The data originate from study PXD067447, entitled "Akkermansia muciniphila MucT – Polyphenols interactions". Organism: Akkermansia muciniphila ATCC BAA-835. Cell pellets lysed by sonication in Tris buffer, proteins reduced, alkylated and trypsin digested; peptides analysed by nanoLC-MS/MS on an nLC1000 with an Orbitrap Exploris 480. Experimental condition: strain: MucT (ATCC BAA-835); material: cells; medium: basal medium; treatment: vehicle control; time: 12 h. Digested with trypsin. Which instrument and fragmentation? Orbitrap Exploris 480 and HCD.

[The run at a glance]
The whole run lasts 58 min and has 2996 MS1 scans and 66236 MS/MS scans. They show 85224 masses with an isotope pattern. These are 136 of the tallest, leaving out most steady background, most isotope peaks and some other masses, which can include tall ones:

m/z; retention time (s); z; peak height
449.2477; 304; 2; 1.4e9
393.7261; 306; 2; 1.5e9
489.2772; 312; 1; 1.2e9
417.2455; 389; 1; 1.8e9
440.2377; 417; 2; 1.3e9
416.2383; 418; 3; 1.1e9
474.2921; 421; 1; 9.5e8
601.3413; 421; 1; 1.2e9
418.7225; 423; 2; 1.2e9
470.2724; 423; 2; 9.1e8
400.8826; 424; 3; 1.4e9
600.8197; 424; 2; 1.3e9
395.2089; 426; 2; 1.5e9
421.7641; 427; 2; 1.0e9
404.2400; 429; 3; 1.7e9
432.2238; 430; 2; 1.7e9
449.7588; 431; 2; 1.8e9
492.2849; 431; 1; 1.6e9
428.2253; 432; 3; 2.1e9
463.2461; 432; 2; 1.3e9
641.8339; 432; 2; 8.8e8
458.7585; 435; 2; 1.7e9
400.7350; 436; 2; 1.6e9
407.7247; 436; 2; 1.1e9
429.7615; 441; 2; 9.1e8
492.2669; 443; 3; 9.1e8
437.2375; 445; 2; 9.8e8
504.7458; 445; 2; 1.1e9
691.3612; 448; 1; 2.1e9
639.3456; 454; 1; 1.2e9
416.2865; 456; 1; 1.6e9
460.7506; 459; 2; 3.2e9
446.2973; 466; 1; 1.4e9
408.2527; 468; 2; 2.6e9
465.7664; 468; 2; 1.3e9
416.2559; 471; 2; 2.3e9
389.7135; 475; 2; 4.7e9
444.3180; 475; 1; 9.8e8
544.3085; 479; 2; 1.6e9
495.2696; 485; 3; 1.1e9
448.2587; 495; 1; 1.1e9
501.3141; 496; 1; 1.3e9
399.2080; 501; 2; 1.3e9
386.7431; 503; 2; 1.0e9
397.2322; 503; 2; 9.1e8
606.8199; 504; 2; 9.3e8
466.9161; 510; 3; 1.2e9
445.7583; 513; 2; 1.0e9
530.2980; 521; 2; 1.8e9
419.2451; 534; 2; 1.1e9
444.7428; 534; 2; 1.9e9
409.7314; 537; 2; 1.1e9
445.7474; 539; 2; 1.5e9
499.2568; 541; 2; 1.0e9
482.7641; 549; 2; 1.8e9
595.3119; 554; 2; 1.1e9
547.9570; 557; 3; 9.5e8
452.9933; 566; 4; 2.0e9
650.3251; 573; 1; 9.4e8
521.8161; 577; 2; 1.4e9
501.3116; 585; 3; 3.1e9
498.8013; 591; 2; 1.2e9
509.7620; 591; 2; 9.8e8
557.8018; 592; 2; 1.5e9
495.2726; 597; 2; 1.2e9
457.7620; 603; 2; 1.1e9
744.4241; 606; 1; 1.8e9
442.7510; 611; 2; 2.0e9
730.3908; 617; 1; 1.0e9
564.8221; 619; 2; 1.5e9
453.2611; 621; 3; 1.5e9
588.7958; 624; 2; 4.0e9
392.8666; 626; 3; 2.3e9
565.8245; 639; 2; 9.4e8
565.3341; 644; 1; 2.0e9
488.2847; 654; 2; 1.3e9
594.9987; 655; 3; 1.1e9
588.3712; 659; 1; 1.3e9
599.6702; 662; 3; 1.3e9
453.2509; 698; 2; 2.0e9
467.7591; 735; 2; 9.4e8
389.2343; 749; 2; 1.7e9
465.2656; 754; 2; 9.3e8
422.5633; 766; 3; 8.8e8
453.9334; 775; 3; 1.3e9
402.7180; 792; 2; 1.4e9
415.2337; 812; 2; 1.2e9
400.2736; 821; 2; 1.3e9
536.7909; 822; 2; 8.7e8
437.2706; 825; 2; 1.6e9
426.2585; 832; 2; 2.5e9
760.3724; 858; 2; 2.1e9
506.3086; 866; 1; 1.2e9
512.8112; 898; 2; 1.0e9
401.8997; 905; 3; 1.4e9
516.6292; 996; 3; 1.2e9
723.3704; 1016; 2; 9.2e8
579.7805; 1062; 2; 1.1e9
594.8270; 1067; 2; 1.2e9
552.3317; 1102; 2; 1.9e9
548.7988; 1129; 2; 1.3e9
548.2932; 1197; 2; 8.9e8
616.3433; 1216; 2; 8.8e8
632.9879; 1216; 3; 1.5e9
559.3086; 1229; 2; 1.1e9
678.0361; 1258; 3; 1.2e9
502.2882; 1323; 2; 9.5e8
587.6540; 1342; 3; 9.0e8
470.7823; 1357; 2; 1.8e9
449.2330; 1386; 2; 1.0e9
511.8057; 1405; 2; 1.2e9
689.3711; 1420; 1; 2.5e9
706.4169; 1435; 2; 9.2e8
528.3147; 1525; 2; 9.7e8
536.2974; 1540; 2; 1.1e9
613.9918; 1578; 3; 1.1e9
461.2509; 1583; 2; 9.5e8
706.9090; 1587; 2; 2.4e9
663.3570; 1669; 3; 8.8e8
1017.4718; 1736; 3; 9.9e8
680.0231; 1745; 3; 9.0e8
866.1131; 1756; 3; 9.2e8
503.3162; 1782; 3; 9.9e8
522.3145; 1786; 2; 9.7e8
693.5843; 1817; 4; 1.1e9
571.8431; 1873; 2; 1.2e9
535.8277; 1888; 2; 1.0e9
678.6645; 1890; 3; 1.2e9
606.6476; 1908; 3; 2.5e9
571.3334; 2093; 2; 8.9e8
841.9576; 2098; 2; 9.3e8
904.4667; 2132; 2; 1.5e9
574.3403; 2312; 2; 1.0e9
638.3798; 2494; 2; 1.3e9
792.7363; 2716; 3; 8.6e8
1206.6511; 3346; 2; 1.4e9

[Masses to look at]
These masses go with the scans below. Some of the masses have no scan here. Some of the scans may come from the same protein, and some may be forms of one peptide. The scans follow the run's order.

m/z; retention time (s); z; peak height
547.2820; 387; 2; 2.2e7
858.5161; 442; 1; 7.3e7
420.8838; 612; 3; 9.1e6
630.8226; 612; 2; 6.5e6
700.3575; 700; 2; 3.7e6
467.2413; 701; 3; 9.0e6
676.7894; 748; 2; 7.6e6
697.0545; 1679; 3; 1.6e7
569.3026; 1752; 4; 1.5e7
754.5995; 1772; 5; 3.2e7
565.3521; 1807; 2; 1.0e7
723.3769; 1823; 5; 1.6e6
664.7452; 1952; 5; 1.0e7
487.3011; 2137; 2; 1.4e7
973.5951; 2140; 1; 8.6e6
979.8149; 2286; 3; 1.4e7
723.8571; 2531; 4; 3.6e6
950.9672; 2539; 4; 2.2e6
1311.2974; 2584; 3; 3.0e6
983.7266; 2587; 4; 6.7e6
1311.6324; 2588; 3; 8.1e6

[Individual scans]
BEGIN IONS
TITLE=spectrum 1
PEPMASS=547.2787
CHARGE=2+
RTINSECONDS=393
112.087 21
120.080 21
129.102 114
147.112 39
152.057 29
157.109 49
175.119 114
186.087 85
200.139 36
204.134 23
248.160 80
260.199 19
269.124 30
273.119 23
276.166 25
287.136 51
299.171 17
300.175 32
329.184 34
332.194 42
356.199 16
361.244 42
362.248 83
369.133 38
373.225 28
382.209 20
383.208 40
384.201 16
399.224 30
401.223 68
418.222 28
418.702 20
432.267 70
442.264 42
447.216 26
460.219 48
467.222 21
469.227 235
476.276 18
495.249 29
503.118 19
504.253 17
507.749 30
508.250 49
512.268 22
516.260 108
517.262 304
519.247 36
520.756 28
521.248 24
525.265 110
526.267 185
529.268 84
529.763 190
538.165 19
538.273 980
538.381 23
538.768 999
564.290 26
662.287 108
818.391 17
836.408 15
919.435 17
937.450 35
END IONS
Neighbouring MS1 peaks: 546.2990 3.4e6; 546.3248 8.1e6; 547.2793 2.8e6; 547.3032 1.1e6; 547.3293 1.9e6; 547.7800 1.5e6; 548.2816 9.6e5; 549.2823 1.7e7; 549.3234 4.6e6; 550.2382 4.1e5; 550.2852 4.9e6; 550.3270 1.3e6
Candidates, best first:
1. FNREDRTR 95%
Peak identities: 538.768 is prec-NH3++, 538.273 is prec-H2O++, 175.119 is y1, 662.287 is b5, 432.267 is y3, 157.109 is y1-H2O, 460.219 is b7++, 418.222 is b3, 276.166 is y2, 112.087 is Imm-R-NH3, 120.080 is Imm-F, 919.435 is b7, 818.391 is b6

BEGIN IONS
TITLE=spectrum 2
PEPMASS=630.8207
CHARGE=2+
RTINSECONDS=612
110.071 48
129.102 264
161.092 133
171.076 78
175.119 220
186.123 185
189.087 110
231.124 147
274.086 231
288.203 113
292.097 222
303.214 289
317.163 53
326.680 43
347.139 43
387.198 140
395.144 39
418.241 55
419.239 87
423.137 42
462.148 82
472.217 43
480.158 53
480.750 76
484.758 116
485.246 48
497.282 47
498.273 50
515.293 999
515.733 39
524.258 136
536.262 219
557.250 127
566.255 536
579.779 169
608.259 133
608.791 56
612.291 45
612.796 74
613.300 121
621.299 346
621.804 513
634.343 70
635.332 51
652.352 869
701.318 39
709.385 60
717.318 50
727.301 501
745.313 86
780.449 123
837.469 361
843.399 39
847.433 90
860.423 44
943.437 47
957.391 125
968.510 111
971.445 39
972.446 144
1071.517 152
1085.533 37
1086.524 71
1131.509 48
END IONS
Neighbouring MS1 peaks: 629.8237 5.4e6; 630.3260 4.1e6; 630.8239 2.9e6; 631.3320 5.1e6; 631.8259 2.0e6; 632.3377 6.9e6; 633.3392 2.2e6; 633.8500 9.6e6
Candidates, best first:
1. QERPVSYPER 90%
Peak identities: 621.804 is prec-H2O++, 175.119 is y1, 847.433 is y7, 1086.524 is b9, 860.423 is b7, 843.399 is b7-NH3

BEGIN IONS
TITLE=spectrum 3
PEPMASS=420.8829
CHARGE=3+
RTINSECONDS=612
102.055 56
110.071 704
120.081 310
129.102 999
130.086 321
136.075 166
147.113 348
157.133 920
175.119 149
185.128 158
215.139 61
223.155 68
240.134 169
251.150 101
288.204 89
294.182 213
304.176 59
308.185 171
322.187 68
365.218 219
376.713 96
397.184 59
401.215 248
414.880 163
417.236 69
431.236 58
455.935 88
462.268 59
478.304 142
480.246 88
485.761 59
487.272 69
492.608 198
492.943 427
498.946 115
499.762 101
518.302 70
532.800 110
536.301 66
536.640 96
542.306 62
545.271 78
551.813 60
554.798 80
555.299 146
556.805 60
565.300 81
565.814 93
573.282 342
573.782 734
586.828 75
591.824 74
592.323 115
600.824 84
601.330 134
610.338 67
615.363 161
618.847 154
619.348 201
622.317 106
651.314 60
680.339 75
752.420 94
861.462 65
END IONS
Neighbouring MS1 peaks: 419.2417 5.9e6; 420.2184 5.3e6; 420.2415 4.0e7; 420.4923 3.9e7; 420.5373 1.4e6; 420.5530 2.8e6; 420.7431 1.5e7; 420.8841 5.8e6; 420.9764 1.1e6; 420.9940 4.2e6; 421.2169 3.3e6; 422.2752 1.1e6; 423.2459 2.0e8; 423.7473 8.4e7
Candidates, best first:
1. QERPVSYPER 90%
Peak identities: 401.215 is y3, 136.075 is Imm-Y, 414.880 is prec-H2O+++, 175.119 is y1, 592.323 is b5-H2O, 680.339 is b6-NH3, 610.338 is b5, 651.314 is y5, 397.184 is b3-NH3, 102.055 is Imm-E
Another precursor seems to contribute: AIEKKGEGIHHIAFK (4+), giving 147.113 is y1, 185.128 is b2, 294.182 is y2, 365.218 is y3, 478.304 is y4, 615.363 is y5, 752.420 is y6

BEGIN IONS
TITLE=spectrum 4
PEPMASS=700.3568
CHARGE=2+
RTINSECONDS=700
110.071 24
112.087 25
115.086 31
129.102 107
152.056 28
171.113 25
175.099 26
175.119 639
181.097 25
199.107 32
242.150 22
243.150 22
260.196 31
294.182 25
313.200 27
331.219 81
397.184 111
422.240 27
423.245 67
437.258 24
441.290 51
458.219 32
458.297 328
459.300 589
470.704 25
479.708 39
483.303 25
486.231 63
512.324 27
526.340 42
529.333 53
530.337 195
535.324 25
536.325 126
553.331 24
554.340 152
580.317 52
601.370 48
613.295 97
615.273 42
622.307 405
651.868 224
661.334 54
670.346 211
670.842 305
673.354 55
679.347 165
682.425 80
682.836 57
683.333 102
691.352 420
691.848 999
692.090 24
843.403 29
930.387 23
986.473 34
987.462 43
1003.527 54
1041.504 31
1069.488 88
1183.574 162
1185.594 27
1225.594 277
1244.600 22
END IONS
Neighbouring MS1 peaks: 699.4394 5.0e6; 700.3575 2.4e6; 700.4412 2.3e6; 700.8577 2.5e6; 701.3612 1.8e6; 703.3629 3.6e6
Candidates, best first:
1. [-17.0265]-QERPVSYPERR 85%
2. anything else 15%
Peak identities: 691.848 is prec-NH3++, 175.119 is y1, 691.352 is prec-H2O++, 1225.594 is b10, 397.184 is b3, 613.295 is b10++, 1069.488 is b9, 331.219 is y2, 1003.527 is y8, 580.317 is y9++, 1041.504 is a9, 843.403 is b7, 112.087 is Imm-R-NH3

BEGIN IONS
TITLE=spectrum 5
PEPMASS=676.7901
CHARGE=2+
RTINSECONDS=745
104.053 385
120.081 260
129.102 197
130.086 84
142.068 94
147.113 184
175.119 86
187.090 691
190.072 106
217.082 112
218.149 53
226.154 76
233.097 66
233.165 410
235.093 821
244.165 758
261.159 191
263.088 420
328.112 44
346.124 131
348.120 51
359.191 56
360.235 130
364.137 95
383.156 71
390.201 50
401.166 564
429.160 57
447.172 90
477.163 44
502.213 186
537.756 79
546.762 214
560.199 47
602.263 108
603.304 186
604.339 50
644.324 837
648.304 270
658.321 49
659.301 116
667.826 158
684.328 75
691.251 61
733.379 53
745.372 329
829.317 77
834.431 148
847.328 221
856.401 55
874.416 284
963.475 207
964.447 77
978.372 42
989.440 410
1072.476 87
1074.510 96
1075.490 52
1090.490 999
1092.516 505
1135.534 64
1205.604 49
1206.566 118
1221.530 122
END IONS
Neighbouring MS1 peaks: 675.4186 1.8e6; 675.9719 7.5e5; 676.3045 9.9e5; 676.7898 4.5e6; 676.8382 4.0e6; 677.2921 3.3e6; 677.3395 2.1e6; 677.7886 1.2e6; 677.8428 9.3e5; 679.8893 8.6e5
Candidates, best first:
1. MMTDETPSTDPK 99%
Peak identities: 1090.490 is y10, 644.324 is y6, 235.093 is a2, 244.165 is y2, 401.166 is int PSTD, 263.088 is b2, 989.440 is y9, 104.053 is Imm-M, 745.372 is y7, 874.416 is y8, 129.102 is y1-H2O, 147.113 is y1, 346.124 is b3-H2O, 1221.530 is y11, 217.082 is int TD, 602.263 is y11-H2O++, 364.137 is b3, 447.172 is int TDET, 1072.476 is y10-H2O, 130.086 is y1-NH3, 226.154 is y2-H2O, 233.097 is int MT, 359.191 is y3, 856.401 is y8-H2O, 348.120 is int MTD, 477.163 is int MTDE
Another precursor seems to contribute: FLEETERETAK (2+), giving 218.149 is y2, 261.159 is b2, 390.201 is b3, 604.339 is y5, 733.379 is y6, 834.431 is y7, 963.475 is y8, 1092.516 is y9, 1205.604 is y10, 1206.566 is b10

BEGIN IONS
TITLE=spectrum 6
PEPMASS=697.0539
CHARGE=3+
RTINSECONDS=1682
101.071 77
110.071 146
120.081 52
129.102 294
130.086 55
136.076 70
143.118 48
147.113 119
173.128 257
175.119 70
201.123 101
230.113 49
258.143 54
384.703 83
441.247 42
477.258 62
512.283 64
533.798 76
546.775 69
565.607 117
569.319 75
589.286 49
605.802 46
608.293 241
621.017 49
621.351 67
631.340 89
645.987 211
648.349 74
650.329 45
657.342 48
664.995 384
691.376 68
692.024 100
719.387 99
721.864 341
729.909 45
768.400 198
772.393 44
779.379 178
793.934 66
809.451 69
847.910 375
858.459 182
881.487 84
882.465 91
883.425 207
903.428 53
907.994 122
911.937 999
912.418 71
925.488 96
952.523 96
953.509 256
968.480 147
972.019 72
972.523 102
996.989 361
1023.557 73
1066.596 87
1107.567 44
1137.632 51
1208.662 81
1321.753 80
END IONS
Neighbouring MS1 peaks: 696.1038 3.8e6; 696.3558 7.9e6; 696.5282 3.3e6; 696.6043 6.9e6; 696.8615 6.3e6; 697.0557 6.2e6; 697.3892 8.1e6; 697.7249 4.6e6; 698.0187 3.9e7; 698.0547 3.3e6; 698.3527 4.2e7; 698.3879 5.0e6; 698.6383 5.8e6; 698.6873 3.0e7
Candidates, best first:
1. VELRPVDSGLAALHQEVQK 99%
Peak identities: 129.102 is y1-H2O, 953.509 is b9, 768.400 is y6, 858.459 is b16++, 110.071 is Imm-H, 907.994 is b17++, 147.113 is y1, 972.523 is b18++ isotope, 201.123 is a2, 952.523 is y8, 631.340 is y5, 1066.596 is b10, 881.487 is y7, 384.703 is y6++, 1208.662 is b12, 1321.753 is b13, 101.071 is Imm-Q, 533.798 is b10++, 569.319 is b11++, 1023.557 is y9, 972.019 is b18++, 809.451 is b7, 691.376 is prec-NH3+++, 621.351 is y17+++ isotope, 793.934 is b15++, 512.283 is y9++, 477.258 is b9++, 130.086 is y1-NH3, 258.143 is y2-NH3, 1137.632 is b11, 621.017 is y17+++, 729.909 is b14++, 441.247 is y7++

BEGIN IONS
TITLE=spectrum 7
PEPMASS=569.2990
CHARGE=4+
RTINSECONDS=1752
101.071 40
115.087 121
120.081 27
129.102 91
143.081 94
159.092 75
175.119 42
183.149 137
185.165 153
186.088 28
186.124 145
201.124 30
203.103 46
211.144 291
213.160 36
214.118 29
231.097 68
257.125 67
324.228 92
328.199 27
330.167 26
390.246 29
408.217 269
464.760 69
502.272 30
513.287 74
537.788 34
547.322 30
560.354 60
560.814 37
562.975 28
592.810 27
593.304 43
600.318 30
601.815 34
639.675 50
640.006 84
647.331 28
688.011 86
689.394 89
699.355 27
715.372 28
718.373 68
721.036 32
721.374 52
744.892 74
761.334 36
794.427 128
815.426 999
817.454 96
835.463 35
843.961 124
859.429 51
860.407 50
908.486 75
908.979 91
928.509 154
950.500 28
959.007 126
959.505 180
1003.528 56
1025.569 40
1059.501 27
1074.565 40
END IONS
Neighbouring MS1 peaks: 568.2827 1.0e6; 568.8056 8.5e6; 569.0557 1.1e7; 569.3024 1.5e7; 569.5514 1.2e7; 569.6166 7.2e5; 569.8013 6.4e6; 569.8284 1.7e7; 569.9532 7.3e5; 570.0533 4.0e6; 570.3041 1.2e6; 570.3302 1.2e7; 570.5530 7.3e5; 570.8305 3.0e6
Candidates, best first:
1. IVTDKSEEAVQAWQEAVSKR 99%
Peak identities: 185.165 is a2, 817.454 is y7, 689.394 is y6, 688.011 is y18+++, 159.092 is Imm-W, 560.354 is y5, 1003.528 is y8, 721.374 is y19+++ isotope, 859.429 is y15++, 593.304 is y10-NH3++, 175.119 is y1, 1074.565 is y9, 101.071 is Imm-Q, 213.160 is b2, 537.788 is y9++, 601.815 is y10++, 721.036 is y19+++, 502.272 is y8++, 390.246 is y3, 592.810 is y10-H2O++
Another precursor seems to contribute: LPIPALTEER (2+), giving 211.144 is b2, 324.228 is b3, 718.373 is y6, 815.426 is y7, 928.509 is y8, 1025.569 is y9

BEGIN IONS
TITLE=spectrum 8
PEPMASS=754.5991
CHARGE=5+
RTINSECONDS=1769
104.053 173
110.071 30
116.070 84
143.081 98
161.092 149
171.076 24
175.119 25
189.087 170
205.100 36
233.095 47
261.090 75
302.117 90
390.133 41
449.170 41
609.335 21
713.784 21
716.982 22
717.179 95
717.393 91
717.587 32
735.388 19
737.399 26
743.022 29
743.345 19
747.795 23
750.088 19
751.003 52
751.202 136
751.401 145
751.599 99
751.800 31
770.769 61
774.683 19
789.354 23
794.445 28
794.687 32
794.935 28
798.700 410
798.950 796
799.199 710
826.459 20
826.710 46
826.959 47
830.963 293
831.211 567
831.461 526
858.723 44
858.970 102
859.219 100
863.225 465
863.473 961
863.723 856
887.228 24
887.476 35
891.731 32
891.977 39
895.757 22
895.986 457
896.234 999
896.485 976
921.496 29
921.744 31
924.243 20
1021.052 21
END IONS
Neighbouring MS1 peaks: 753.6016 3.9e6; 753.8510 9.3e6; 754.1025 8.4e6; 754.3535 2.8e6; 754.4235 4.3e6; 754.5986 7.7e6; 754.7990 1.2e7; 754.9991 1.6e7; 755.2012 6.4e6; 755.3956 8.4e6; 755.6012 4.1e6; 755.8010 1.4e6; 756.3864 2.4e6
Candidates, best first:
1. STMEEPTEGLRVELRPVDSGLAALHQEVQKHRR 60%
2. anything else 40%
Peak identities: 104.053 is Imm-M, 189.087 is b2, 161.092 is a2, 302.117 is b3-H2O, 770.769 is y20+++, 449.170 is b4, 110.071 is Imm-H, 175.119 is y1, 171.076 is b2-H2O, 716.982 is y31^5, 609.335 is y9++, 1021.052 is y18++

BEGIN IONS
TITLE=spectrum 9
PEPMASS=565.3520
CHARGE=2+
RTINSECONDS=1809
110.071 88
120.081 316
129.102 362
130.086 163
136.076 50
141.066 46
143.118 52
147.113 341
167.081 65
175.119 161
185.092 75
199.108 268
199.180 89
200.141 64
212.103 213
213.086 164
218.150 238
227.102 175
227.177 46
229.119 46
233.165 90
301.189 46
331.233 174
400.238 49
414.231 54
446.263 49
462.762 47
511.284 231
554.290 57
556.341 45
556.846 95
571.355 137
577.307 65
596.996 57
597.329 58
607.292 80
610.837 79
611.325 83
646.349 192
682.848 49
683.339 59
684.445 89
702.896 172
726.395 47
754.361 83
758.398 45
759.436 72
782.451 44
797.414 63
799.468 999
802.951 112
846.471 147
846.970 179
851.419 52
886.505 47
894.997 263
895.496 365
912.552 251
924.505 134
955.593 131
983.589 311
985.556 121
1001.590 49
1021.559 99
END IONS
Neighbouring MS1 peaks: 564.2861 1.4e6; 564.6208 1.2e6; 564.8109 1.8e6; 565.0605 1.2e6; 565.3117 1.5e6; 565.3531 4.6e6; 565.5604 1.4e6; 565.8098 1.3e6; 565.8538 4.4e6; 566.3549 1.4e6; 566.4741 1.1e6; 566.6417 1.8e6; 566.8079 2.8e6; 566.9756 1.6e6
Candidates, best first:
1. RTISLLDLAK 99%
Peak identities: 799.468 is b7, 129.102 is y1-H2O, 147.113 is y1, 983.589 is b9, 912.552 is b8, 218.150 is y2, 331.233 is y3, 130.086 is y1-NH3, 571.355 is b5, 955.593 is y9-H2O, 684.445 is b6, 200.141 is y2-H2O, 400.238 is b7++, 446.263 is y4, 556.341 is prec-H2O++, 782.451 is b7-NH3

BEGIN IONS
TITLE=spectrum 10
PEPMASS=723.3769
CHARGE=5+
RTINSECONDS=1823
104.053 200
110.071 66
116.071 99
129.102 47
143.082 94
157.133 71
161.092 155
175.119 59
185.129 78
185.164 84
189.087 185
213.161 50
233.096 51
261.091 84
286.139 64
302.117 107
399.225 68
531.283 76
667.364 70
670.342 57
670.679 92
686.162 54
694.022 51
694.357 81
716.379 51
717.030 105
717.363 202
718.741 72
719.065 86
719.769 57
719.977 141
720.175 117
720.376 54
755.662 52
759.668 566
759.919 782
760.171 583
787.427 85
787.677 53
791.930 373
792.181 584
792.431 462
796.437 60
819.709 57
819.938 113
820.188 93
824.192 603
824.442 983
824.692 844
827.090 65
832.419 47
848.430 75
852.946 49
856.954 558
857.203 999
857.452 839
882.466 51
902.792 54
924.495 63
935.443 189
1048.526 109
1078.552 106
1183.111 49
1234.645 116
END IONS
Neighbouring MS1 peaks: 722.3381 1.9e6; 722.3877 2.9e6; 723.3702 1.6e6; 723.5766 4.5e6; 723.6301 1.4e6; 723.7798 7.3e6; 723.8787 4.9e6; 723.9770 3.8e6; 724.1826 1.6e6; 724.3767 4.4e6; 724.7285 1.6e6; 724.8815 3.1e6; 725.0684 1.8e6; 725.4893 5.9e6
Candidates, best first:
1. STMEEPTEGLRVELRPVDSGLAALHQEVQKHR 60%
2. anything else 40%
Peak identities: 104.053 is Imm-M, 189.087 is b2, 161.092 is a2, 719.977 is prec-NH3^5, 720.175 is prec-NH3^5 isotope, 302.117 is b3-H2O, 787.427 is y14++, 531.283 is y8++, 718.741 is y19+++, 110.071 is Imm-H, 924.495 is y7, 796.437 is y6, 175.119 is y1, 719.769 is prec-H2O^5, 720.376 is prec-NH3^5 2nd isotope
Another precursor seems to contribute: AVDIISSTLAEGDR (2+), giving 286.139 is b3, 399.225 is b4, 935.443 is y9, 1048.526 is y10

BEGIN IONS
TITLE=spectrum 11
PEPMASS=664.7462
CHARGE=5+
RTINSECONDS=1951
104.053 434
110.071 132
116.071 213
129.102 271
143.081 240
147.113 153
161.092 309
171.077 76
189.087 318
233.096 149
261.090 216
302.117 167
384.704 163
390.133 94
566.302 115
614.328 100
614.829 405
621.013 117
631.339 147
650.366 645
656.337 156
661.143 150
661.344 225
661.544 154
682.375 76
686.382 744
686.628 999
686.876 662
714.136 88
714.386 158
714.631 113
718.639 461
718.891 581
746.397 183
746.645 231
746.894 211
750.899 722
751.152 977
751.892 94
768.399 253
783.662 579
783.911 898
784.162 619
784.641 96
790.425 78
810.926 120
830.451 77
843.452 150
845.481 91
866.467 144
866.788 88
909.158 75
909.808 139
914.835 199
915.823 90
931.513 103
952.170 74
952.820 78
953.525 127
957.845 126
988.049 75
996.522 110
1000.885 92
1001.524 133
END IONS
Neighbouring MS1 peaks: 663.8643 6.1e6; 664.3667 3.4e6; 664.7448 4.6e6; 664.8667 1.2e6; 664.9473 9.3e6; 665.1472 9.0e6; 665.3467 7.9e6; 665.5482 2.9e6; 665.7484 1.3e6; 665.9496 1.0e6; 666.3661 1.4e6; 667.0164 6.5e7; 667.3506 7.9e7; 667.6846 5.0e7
Relative to scan 6, this peptide measures about 1230.55 Da heavier. The peaks in common include scan 6's y1, y5, y6, y6++ and y17+++.
Candidates, best first:
1. STMEEPTEGLRVELRPVDSGLAALHQEVQK 60%
2. anything else 40%
Peak identities: 104.053 is Imm-M, 189.087 is b2, 161.092 is a2, 129.102 is y1-H2O, 768.399 is y6, 661.344 is prec-NH3^5, 914.835 is y25+++, 302.117 is b3-H2O, 384.704 is y6++, 661.544 is prec-NH3^5 isotope, 147.113 is y1, 661.143 is prec-H2O^5, 631.339 is y5, 110.071 is Imm-H, 957.845 is y26+++, 621.013 is y17+++, 171.077 is b2-H2O

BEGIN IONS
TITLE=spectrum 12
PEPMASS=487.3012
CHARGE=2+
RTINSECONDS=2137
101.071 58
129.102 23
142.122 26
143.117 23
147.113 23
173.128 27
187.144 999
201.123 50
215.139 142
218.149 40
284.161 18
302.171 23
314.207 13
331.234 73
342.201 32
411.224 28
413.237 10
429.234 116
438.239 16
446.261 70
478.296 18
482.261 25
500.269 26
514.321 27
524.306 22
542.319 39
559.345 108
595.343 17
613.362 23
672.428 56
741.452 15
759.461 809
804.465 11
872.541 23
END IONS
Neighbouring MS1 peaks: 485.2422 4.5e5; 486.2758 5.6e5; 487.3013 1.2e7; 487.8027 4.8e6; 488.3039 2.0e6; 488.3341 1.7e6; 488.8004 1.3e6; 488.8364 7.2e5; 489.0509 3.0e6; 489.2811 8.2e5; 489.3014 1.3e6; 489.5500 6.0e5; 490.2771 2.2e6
Compared with scan 9, this peptide measures about 156.10 Da lighter. Recurring here: scan 9's y1, y2, y3 and y4.
Candidates, best first:
1. TISLLDLAK 99%
Peak identities: 187.144 is a2, 759.461 is y7, 215.139 is b2, 429.234 is y4-NH3, 559.345 is y5, 331.234 is y3, 446.261 is y4, 672.428 is y6, 201.123 is y2-NH3, 218.149 is y2, 542.319 is y5-NH3, 342.201 is int LLD, 129.102 is y1-H2O, 872.541 is y8, 147.113 is y1, 302.171 is b3, 478.296 is prec-H2O++, 284.161 is b3-H2O, 741.452 is y7-H2O, 314.207 is y3-NH3, 413.237 is int LDLA

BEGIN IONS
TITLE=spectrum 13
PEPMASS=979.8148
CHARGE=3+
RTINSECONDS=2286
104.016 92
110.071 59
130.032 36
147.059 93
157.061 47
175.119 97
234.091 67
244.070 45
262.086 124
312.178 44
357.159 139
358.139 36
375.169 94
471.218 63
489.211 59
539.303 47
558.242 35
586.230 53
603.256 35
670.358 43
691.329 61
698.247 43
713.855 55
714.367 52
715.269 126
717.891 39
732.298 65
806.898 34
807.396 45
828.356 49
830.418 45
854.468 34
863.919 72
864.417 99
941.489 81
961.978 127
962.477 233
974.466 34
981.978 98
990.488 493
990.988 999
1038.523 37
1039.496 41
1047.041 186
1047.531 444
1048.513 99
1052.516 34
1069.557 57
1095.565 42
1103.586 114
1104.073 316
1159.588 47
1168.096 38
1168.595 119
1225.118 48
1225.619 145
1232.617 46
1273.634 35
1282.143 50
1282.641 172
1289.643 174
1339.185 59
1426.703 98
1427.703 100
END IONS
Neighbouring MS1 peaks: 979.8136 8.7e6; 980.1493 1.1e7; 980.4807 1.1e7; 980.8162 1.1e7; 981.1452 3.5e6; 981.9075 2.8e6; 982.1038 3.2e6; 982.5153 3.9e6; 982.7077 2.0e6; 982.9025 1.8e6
Candidates, best first:
1. C[+71.0371]SLNNELIGPVNWHGYQSALMNLHR 70%
2. anything else 30%
Peak identities: 990.988 is y17++ isotope, 990.488 is y17++, 962.477 is y16++ isotope, 1047.041 is y18++, 1289.643 is y11, 357.159 is b3-H2O, 961.978 is y16++, 715.269 is b6-NH3, 262.086 is b2, 1427.703 is y12 isotope, 864.417 is y14++ isotope, 981.978 is y17-NH3++, 1426.703 is y12, 175.119 is y1, 375.169 is b3, 147.059 is a1, 941.489 is y8, 863.919 is y14++, 234.091 is a2, 732.298 is b6, 471.218 is int LNNE, 691.329 is int PVNWHG, 489.211 is b4, 110.071 is Imm-H, 1069.557 is y9, 713.855 is y12++, 586.230 is b5-NH3, 1282.143 is y22++, 828.356 is b7-NH3, 1225.118 is y21++, 539.303 is y4, 1159.588 is y20-NH3++, 1232.617 is y10, 807.396 is y13++ isotope, 312.178 is y2, 1168.096 is y20++, 1038.523 is y18-NH3++, 358.139 is int NNE, 1273.634 is y22-NH3++, 603.256 is b5, 806.898 is y13++, 854.468 is y7

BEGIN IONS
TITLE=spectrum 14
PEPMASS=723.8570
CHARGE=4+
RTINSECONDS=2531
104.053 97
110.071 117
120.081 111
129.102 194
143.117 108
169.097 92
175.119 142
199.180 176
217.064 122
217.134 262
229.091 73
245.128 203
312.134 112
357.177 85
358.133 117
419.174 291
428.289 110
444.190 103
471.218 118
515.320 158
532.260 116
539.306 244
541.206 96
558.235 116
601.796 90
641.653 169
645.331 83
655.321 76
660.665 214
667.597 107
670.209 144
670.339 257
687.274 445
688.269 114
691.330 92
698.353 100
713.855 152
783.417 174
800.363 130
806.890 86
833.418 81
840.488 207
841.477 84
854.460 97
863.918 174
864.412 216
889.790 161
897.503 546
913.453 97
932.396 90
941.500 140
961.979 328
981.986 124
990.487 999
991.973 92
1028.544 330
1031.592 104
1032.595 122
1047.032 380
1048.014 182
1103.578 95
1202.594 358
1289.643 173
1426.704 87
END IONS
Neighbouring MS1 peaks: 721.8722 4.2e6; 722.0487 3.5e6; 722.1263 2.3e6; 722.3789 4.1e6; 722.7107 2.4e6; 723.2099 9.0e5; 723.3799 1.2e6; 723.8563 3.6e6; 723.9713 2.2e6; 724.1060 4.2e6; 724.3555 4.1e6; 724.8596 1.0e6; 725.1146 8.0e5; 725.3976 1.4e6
Candidates, best first:
1. [+26.0157]-CSLNNELIGPVNWHGYQSALMNLHR 75%
2. anything else 25%
Peak identities: 990.487 is y17++, 687.274 is b6, 1047.032 is y18++, 961.979 is y16++, 670.339 is y5, 539.306 is y4, 864.412 is y14++ isotope, 660.665 is y17+++, 863.918 is y14++, 1289.643 is y11, 641.653 is y16+++, 713.855 is y12++, 175.119 is y1, 941.500 is y8, 800.363 is b7, 981.986 is y17-NH3++, 217.064 is b2, 471.218 is int LNNE, 110.071 is Imm-H, 358.133 is int NNE, 558.235 is b5, 312.134 is b3-H2O, 444.190 is b4, 698.353 is y18+++, 854.460 is y7, 913.453 is b8, 104.053 is Imm-M, 541.206 is b5-NH3, 1103.578 is y19++, 691.330 is int PVNWHG, 1426.704 is y12, 806.890 is y13++, 357.177 is int NEL, 645.331 is y11++

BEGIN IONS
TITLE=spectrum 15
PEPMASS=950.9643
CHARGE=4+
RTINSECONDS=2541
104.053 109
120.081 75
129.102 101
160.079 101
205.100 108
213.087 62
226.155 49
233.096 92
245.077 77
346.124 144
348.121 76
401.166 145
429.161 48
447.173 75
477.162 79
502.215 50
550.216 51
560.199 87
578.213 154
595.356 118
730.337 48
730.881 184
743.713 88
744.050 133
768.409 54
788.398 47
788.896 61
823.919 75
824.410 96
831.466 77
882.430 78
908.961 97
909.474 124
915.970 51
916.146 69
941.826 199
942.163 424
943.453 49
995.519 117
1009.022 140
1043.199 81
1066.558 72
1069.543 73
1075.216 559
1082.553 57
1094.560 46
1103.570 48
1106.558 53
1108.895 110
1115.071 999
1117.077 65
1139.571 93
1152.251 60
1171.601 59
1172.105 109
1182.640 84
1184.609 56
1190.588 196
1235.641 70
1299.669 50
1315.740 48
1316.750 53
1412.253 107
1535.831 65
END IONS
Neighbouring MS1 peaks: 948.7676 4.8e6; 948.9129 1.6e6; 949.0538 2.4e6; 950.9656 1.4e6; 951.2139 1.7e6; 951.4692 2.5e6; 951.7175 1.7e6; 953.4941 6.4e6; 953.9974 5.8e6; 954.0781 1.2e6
Candidates, best first:
1. MTDETPSTDPKQQIPDLSGLADFQFGPAWARPGAR 90%
Peak identities: 1115.071 is y21++, 1075.216 is y30+++, 942.163 is y26+++ isotope, 941.826 is y26+++, 730.881 is y13++, 578.213 is b5, 401.166 is int PSTD, 346.124 is int TDE, 1009.022 is y19++, 744.050 is y21+++ isotope, 909.474 is y25+++, 595.356 is int PKQQI, 1108.895 is y31+++, 104.053 is Imm-M, 1172.105 is y22++ isotope, 205.100 is a2, 1412.253 is y26++, 908.961 is y17++, 233.096 is b2, 743.713 is y21+++, 560.199 is b5-H2O, 477.162 is b4, 245.077 is int DE, 348.121 is b3, 447.173 is int TDET, 120.081 is Imm-F, 823.919 is y15++, 1066.558 is y20++, 1235.641 is y23++, 213.087 is int DP, 788.896 is y14++ isotope, 1171.601 is y22++, 1106.558 is y21-NH3++, 550.216 is a5, 1299.669 is y24++, 226.155 is int PK, 730.337 is b13++, 788.398 is y14++

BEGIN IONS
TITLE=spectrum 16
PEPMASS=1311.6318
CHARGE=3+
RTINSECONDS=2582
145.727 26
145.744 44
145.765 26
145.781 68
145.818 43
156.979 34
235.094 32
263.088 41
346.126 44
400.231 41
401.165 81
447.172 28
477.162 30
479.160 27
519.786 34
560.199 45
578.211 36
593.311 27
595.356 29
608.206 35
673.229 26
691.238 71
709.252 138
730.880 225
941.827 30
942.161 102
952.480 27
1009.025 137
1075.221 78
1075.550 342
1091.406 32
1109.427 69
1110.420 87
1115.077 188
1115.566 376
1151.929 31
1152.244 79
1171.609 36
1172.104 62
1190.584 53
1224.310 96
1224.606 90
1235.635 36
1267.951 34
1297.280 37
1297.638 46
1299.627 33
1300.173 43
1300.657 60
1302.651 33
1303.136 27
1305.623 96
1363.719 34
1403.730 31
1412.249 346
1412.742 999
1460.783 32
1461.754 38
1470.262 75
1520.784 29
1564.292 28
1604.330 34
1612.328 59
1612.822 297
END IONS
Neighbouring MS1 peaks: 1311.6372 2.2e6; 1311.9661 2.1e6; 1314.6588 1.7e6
Against scan 15, this peptide measures about 132.05 Da heavier. Recurring here: that scan's y13++, y19++, y21++, y22++ and y23++.
Candidates, best first:
1. MMTDETPSTDPKQ[+0.9840]QIPDLSGLADFQFGPAWARPGAR 65%
2. MMTDETPSTDPKQQIPDLSGLADFQFGPAWARPGAR via the M+1 peak 20%
3. MMTDETPSTDPKQQ[+0.9840]IPDLSGLADFQFGPAWARPGAR 10%
Peak identities for the first candidate: 1412.742 is y26++, 1612.822 is y30++, 730.880 is y13++, 1115.077 is y21++, 709.252 is b6, 1009.025 is y19++, 1305.623 is prec-H2O+++, 1110.420 is b10 isotope, 401.165 is int PSTD, 1470.262 is y27++, 691.238 is b6-H2O, 1109.427 is b10, 1172.104 is y22++ isotope, 1190.584 is y33+++, 346.126 is b3-H2O, 1300.173 is y24++, 400.231 is y4, 263.088 is b2, 1461.754 is y27-NH3++, 1171.609 is y22++, 1235.635 is y23++, 608.206 is b5, 1267.951 is y35+++, 519.786 is y10++, 1091.406 is b10-H2O, 1460.783 is y13, 235.094 is a2, 1403.730 is y26-H2O++, 1520.784 is y28++, 447.172 is int TDET, 1564.292 is y29++, 952.480 is y18++, 593.311 is y11++, 479.160 is b4

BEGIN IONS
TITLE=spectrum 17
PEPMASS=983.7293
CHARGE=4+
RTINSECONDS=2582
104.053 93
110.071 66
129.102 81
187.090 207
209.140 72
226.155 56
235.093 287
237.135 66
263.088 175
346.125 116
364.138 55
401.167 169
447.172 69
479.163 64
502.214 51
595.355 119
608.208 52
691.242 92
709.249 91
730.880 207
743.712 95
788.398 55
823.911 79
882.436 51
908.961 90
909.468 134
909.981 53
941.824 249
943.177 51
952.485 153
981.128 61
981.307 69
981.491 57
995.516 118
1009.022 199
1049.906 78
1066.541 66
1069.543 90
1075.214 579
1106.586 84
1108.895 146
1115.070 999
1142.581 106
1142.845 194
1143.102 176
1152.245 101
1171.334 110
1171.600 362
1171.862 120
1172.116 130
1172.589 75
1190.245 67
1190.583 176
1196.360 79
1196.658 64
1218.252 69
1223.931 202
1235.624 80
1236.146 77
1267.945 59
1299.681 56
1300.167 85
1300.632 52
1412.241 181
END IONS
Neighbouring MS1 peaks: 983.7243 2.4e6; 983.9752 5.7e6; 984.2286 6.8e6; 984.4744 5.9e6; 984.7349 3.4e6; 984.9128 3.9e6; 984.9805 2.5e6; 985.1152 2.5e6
Against scan 15, the neutral mass is about 131.06 Da heavier. Shared peaks include scan 15's y22++, y23++, y24++, y25+++, y26++, y26+++, y30+++ and y31+++. Moved by the same mass: scan 15's b4 to 608.208 (b5 here).
Candidates, best first:
1. MMTDETPSTDPKQQIPDLSGLADFQFGPAWARPGAR 99%
Peak identities: 1115.070 is y21++, 1075.214 is y30+++, 1171.600 is y22++, 235.093 is a2, 941.824 is y26+++, 730.880 is y13++, 1223.931 is y34+++, 1009.022 is y19++, 1412.241 is y26++, 1190.583 is y33+++ isotope, 263.088 is b2, 401.167 is int PSTD, 952.485 is y18++, 1108.895 is y31+++, 909.468 is y25+++, 595.355 is int PKQQI, 346.125 is b3-H2O, 743.712 is y21+++, 104.053 is Imm-M, 691.242 is b6-H2O, 709.249 is b6, 908.961 is y17++, 1235.624 is y23++, 823.911 is y15++, 447.172 is int TDET, 1190.245 is y33+++, 1066.541 is y20++, 479.163 is b4, 226.155 is int PK, 1299.681 is y24++, 364.138 is b3, 788.398 is y14++, 608.208 is b5

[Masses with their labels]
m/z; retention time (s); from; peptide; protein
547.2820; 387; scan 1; FNREDRTR; Uncharacterized protein (B2UMG6)
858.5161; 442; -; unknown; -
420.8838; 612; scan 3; QERPVSYPER; Uncharacterized protein (B2UMG6)
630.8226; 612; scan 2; QERPVSYPER; Uncharacterized protein (B2UMG6)
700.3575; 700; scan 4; [-17.0265]-QERPVSYPERR; Uncharacterized protein (B2UMG6)
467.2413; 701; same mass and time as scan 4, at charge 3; [-17.0265]-QERPVSYPERR; Uncharacterized protein (B2UMG6)
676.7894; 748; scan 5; MMTDETPSTDPK; Uncharacterized protein (B2UMG6)
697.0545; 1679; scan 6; VELRPVDSGLAALHQEVQK; Uncharacterized protein (B2UMG6)
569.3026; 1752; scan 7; IVTDKSEEAVQAWQEAVSKR; Uncharacterized protein (B2UMG6)
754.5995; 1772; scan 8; STMEEPTEGLRVELRPVDSGLAALHQEVQKHRR (uncertain); Uncharacterized protein (B2UMG6), if the peptide is right
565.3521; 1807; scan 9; RTISLLDLAK; Uncharacterized protein (B2UMG6)
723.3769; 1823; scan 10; STMEEPTEGLRVELRPVDSGLAALHQEVQKHR (uncertain); Uncharacterized protein (B2UMG6), if the peptide is right
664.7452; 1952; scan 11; STMEEPTEGLRVELRPVDSGLAALHQEVQK (uncertain); Uncharacterized protein (B2UMG6), if the peptide is right
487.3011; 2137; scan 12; TISLLDLAK; Uncharacterized protein (B2UMG6)
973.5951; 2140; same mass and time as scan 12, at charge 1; TISLLDLAK; Uncharacterized protein (B2UMG6)
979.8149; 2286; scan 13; C[+71.0371]SLNNELIGPVNWHGYQSALMNLHR (uncertain); Uncharacterized protein (B2UMG6), if the peptide is right
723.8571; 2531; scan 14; [+26.0157]-CSLNNELIGPVNWHGYQSALMNLHR (uncertain); Uncharacterized protein (B2UMG6), if the peptide is right
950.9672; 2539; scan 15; MTDETPSTDPKQQIPDLSGLADFQFGPAWARPGAR; Uncharacterized protein (B2UMG6)
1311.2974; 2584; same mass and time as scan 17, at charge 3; MMTDETPSTDPKQQIPDLSGLADFQFGPAWARPGAR; Uncharacterized protein (B2UMG6)
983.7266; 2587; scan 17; MMTDETPSTDPKQQIPDLSGLADFQFGPAWARPGAR; Uncharacterized protein (B2UMG6)
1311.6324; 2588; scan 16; MMTDETPSTDPKQ[+0.9840]QIPDLSGLADFQFGPAWARPGAR (modification uncertain); Uncharacterized protein (B2UMG6)

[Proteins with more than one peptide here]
- Scans 1, 2, 3, 4, 5, 6, 7, 9, 12, 15, 16 and 17: 10 peptides of Uncharacterized protein (Amuc_1704, B2UMG6). These scans cover residues 1-47, 83-90, 114-132, 135-144 and 256-275 of its 547 residues. Scans 8, 10, 11, 13 and 14 may belong here too.